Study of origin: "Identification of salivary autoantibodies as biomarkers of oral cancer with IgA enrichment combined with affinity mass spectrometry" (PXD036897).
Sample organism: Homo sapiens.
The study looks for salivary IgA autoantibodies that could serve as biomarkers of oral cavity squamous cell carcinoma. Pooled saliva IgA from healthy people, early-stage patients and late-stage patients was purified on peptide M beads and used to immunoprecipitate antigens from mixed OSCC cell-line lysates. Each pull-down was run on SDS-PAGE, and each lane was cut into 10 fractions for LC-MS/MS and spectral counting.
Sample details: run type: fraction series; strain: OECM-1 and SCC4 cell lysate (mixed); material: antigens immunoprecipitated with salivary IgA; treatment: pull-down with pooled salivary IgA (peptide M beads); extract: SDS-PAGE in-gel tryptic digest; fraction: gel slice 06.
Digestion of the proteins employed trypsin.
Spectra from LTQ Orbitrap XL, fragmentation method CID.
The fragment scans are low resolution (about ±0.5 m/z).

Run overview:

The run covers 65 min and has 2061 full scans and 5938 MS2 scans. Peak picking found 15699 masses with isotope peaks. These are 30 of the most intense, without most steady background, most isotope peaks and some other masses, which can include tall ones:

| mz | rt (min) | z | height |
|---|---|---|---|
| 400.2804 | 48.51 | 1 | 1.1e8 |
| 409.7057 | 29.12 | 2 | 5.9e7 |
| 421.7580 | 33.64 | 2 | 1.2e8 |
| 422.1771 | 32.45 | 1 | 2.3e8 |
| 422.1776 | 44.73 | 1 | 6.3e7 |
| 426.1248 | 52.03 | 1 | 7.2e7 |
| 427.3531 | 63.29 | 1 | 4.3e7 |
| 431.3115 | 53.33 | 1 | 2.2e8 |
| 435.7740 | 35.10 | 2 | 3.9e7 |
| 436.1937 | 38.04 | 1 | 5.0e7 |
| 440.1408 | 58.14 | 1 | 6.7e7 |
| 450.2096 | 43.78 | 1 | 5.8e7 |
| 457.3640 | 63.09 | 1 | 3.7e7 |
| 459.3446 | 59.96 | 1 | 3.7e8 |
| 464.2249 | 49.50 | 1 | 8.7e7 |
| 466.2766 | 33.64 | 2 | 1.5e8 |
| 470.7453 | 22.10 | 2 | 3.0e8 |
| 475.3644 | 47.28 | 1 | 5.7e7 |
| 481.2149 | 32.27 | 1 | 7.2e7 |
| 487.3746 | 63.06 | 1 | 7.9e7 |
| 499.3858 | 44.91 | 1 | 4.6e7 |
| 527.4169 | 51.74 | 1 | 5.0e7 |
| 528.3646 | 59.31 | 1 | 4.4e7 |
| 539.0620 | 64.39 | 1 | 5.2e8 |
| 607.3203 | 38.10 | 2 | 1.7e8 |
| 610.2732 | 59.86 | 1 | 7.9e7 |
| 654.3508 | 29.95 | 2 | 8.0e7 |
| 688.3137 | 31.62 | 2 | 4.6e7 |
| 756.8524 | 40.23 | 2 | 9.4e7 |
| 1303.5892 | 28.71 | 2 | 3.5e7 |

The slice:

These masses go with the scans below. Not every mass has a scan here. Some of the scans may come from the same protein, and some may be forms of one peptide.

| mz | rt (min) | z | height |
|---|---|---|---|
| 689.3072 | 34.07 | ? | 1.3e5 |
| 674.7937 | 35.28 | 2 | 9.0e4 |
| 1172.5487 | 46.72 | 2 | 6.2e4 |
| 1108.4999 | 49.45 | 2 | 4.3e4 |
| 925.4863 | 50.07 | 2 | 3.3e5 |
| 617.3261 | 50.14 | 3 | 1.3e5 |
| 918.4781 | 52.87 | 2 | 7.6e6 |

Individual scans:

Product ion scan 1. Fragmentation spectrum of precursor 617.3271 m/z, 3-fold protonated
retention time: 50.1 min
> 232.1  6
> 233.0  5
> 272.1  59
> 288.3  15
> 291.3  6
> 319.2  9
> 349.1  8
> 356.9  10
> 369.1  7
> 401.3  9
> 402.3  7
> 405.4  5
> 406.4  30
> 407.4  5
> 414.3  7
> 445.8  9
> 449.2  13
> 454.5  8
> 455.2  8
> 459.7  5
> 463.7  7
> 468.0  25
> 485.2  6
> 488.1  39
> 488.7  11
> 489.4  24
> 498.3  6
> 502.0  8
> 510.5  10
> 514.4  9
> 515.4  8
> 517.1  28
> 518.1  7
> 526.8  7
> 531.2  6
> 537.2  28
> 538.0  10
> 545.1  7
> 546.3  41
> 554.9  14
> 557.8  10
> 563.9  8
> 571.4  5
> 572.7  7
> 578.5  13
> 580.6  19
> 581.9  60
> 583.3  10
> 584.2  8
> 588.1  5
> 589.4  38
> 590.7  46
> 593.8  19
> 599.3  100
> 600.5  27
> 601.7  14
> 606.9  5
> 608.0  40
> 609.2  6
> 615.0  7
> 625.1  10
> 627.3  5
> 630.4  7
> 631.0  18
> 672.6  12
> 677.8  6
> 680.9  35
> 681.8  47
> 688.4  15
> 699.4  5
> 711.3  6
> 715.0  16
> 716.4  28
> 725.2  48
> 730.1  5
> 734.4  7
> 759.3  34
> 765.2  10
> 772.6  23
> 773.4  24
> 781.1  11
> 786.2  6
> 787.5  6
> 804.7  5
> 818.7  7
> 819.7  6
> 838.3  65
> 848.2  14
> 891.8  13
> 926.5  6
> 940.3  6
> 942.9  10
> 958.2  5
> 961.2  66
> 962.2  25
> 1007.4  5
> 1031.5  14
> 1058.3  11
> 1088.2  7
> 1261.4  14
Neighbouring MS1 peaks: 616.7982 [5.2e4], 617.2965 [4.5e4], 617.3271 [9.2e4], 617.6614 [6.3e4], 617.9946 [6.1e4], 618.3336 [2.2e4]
Fragment matches:
272.1 b2
288.3 y2
369.1 b3
401.3 y3
488.1 y4
537.2 b10-H2O 2+
546.3 b10 2+
554.9 y10 2+
581.9 b11 2+
589.4 y5
681.8 b13 2+
688.4 y6
716.4 b14-H2O 2+
725.2 b14 2+
759.3 y7
838.3 b16 2+
1007.4 y9
1261.4 b12
Call: QE(+14.02)PSQGTTTFAVTSILR
How sure: moderate
From: Immunoglobulin heavy constant alpha 1 (IGHA1, P01876), if the peptide is right

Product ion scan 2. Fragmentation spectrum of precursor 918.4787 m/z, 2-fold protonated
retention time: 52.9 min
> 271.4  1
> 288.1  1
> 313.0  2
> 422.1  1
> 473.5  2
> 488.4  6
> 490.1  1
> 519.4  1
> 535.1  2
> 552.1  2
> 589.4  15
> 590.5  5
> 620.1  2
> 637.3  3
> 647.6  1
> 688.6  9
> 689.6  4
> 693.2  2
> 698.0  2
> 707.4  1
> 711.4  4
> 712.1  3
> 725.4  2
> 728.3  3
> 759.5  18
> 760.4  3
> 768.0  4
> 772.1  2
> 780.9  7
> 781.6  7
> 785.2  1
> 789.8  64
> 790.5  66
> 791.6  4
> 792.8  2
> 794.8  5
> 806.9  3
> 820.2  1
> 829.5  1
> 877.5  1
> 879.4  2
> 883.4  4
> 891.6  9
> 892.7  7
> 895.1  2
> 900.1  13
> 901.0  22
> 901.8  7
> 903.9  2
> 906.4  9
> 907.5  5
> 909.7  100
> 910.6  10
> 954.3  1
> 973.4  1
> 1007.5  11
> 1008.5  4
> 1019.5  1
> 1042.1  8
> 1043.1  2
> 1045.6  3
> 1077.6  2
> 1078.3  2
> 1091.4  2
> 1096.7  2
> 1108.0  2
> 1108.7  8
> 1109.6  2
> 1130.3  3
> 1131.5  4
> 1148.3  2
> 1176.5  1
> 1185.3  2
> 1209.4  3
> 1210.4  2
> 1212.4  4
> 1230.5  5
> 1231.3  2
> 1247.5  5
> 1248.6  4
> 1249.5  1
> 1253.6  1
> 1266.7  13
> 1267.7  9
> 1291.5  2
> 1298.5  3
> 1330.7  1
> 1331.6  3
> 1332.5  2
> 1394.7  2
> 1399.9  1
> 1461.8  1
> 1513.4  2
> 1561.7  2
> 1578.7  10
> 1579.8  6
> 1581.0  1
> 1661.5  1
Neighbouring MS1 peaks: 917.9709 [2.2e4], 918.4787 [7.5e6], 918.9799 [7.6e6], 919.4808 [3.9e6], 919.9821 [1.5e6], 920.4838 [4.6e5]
Fragment matches:
488.4 y4
589.4 y5
590.5 y5 13C
688.6 y6
689.6 y6 13C
698.0 y13 2+
711.4 b7-NH3
728.3 b7
759.5 y7
760.4 y7 13C
789.8 y15 2+
906.4 y8
907.5 y8 13C
909.7 precursor-H2O 2+
1007.5 y9
1008.5 y9 13C
1077.6 b10
1108.7 y10
1109.6 y10 13C
1131.5 b11-NH3
1230.5 b12-NH3
1247.5 b12
1248.6 b12 13C
1266.7 y12
1267.7 y12 13C
1331.6 b13-NH3
1332.5 b13-NH3 13C
1578.7 y15
1579.8 y15 13C
Call: QEPSQGTTTFAVTSILR
How sure: very high
From: Immunoglobulin heavy constant alpha 1 (IGHA1, P01876)

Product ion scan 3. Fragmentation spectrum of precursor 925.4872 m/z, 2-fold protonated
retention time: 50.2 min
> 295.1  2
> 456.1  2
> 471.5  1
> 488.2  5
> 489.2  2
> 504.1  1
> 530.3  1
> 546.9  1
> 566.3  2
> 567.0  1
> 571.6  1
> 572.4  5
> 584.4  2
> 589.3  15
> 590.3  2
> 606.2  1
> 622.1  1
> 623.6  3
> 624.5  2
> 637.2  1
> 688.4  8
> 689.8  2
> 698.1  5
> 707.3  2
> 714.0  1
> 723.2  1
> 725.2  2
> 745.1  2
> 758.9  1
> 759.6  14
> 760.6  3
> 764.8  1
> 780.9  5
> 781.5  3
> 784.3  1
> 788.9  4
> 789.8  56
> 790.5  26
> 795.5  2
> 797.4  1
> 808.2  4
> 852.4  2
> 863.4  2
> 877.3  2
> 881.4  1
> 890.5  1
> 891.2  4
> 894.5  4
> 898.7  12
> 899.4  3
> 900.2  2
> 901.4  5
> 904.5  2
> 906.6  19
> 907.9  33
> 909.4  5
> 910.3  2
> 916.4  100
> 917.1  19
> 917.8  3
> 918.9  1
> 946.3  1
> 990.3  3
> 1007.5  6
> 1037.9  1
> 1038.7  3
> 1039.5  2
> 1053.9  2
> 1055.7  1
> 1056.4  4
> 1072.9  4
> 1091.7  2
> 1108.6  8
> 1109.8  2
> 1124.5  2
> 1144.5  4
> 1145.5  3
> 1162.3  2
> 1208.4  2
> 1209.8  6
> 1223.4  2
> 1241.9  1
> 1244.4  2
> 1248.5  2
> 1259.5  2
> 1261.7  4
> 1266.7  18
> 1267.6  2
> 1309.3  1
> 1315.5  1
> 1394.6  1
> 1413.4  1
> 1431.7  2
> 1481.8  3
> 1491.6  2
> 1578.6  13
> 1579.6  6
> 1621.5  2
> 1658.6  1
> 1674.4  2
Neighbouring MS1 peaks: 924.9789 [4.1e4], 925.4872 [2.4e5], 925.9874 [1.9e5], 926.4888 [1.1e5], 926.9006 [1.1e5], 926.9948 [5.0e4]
Compared with scan 2, the neutral mass is about 14.02 Da heavier. Shared peaks include that scan's y7, y8, y9, y10, y12, y13 2+, y15 and y15 2+. Shifted by that mass: that scan's b12 to 1261.7.
Fragment matches:
488.2 y4
566.3 b5-H2O
572.4 y5-NH3
584.4 b5
589.3 y5
590.3 y5 13C
688.4 y6
698.1 y13 2+
759.6 y7
760.6 y7 13C
789.8 y15 2+
906.6 y8
916.4 precursor-H2O 2+
1007.5 y9
1108.6 y10
1109.8 y10 13C
1144.5 b11-H2O
1162.3 b11
1209.8 y11
1261.7 b12
1266.7 y12
1267.6 y12 13C
1431.7 b14-H2O
1481.8 y14
1578.6 y15
1579.6 y15 13C
Call: QE(+14.02)PSQGTTTFAVTSILR
How sure: high
From: Immunoglobulin heavy constant alpha 1 (IGHA1, P01876)

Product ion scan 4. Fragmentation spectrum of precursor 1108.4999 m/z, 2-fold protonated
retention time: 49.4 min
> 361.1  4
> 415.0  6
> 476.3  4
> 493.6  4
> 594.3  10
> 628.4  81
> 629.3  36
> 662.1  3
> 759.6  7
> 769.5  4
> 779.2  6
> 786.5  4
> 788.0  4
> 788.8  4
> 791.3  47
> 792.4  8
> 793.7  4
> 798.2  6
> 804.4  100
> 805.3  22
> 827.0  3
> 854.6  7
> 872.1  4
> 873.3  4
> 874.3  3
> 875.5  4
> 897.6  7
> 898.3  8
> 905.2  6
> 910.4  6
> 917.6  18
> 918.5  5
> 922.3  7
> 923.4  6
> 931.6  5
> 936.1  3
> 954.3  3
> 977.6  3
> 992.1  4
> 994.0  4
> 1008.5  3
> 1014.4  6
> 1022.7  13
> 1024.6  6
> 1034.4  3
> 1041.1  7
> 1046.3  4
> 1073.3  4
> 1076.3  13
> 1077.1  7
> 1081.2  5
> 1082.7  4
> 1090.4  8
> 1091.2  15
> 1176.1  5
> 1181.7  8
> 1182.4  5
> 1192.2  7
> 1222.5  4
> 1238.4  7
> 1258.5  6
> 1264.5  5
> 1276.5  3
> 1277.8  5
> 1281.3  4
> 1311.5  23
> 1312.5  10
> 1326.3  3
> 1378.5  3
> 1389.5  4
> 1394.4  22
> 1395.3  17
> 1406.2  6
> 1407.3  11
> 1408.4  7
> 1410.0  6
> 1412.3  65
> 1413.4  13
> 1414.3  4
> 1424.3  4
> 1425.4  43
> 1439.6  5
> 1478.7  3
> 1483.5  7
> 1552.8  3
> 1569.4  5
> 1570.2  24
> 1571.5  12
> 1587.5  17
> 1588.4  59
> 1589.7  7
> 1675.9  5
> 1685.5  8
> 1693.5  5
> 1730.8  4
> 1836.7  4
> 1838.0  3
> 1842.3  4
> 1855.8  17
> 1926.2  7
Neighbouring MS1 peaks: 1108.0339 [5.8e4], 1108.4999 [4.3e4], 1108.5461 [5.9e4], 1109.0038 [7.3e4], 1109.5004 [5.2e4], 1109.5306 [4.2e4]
Fragment matches:
594.3 y5
804.4 y7
805.3 y7 13C
898.3 y16 2+
905.2 b8
917.6 y8
918.5 y8 13C
1022.7 y18 2+
1081.2 b10-H2O
1281.3 b12-H2O
1311.5 y12
1312.5 y12 13C
1394.4 b13-H2O
1395.3 b13-H2O 13C
1412.3 b13
1413.4 b13 13C
1693.5 b16
Call: GDTFSC(+47.98)M(+15.99)VGHEALPLAFTQK
How sure: low
From: Immunoglobulin heavy constant alpha 1 (IGHA1, P01876), if the peptide is right

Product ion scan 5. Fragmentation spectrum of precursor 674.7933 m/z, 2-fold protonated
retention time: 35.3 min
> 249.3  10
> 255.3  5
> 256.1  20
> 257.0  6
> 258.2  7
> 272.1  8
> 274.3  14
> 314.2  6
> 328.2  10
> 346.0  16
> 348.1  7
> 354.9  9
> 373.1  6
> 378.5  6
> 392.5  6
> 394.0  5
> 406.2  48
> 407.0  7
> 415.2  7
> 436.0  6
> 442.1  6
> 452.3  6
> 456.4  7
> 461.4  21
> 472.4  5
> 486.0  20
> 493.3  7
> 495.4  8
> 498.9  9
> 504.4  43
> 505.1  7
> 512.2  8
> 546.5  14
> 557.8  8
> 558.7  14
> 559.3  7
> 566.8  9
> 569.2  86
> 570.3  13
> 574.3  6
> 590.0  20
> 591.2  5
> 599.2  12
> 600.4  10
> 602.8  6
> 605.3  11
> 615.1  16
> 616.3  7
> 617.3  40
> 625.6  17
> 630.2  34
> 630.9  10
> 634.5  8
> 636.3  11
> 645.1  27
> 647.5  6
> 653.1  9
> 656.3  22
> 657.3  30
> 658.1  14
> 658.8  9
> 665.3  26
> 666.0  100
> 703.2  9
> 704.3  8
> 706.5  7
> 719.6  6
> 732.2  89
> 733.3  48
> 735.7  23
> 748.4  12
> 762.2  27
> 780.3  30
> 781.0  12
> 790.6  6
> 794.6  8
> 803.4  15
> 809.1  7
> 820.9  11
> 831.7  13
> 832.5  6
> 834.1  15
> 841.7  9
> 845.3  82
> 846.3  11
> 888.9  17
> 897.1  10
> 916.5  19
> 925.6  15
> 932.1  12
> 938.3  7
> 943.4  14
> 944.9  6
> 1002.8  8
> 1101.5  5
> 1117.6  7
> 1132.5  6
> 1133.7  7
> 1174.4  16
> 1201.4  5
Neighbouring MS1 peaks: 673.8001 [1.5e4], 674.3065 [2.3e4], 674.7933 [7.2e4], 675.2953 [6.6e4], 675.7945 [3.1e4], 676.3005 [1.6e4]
Fragment matches: no assignments
Call: none found

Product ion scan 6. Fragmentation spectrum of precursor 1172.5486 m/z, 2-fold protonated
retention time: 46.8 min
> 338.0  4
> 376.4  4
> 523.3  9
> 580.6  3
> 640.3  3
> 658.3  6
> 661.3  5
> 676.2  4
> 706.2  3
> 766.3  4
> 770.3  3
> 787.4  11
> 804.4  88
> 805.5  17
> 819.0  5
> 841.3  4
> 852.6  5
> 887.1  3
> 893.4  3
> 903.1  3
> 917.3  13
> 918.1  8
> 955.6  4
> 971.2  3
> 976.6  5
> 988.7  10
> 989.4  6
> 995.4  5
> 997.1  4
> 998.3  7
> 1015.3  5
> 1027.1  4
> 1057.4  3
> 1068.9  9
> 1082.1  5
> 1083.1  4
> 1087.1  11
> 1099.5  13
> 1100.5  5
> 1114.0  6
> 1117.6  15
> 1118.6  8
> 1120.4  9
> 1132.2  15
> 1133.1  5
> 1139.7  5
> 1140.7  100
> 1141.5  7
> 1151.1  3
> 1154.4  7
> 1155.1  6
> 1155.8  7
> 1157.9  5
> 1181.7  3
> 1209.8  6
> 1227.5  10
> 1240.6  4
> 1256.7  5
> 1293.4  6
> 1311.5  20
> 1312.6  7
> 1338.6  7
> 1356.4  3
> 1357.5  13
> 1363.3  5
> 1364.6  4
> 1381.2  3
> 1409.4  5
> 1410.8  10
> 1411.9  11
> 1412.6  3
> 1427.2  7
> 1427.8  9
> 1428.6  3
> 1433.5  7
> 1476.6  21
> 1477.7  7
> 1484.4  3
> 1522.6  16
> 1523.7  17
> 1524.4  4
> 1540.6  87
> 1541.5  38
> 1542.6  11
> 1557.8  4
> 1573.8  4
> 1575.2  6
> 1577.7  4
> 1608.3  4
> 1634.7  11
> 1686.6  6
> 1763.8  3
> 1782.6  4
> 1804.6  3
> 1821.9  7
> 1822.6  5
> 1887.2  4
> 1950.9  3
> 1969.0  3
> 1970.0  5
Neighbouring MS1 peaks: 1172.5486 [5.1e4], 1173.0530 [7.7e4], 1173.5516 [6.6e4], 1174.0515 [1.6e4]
Fragment matches:
523.3 y4
770.3 b7-NH3
787.4 b7 or y7-NH3
804.4 y7
805.5 y7 13C
917.3 b8-NH3
918.1 b8-NH3 13C
988.7 y9
1015.3 b9-H2O
1117.6 y10
1118.6 y10 13C
1227.5 b11
1311.5 y12
1312.6 y12 13C
1338.6 b12-H2O
1356.4 b12
1410.8 y13
1427.8 b13
1522.6 b14-H2O
1523.7 b14-NH3
1540.6 b14
1541.5 b14 13C
1557.8 y14
1804.6 b17-NH3
1821.9 b17
1950.9 b18-H2O
1969.0 b18
Call: KGDTFSC(+47.98)M(+15.99)VGHEALPLAFTQK
How sure: low
From: Immunoglobulin heavy constant alpha 1 (IGHA1, P01876), if the peptide is right

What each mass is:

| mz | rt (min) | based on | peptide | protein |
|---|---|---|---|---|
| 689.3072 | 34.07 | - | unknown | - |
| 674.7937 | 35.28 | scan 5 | unknown | - |
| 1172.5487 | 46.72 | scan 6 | KGDTFSC(+47.98)M(+15.99)VGHEALPLAFTQK (uncertain) | IGHA1, if the peptide is right |
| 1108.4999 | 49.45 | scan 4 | GDTFSC(+47.98)M(+15.99)VGHEALPLAFTQK (only a guess) | IGHA1, if the peptide is right |
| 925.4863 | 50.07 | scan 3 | QE(+14.02)PSQGTTTFAVTSILR | IGHA1 |
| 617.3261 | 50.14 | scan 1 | QE(+14.02)PSQGTTTFAVTSILR (uncertain) | IGHA1, if the peptide is right |
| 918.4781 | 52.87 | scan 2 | QEPSQGTTTFAVTSILR | IGHA1 |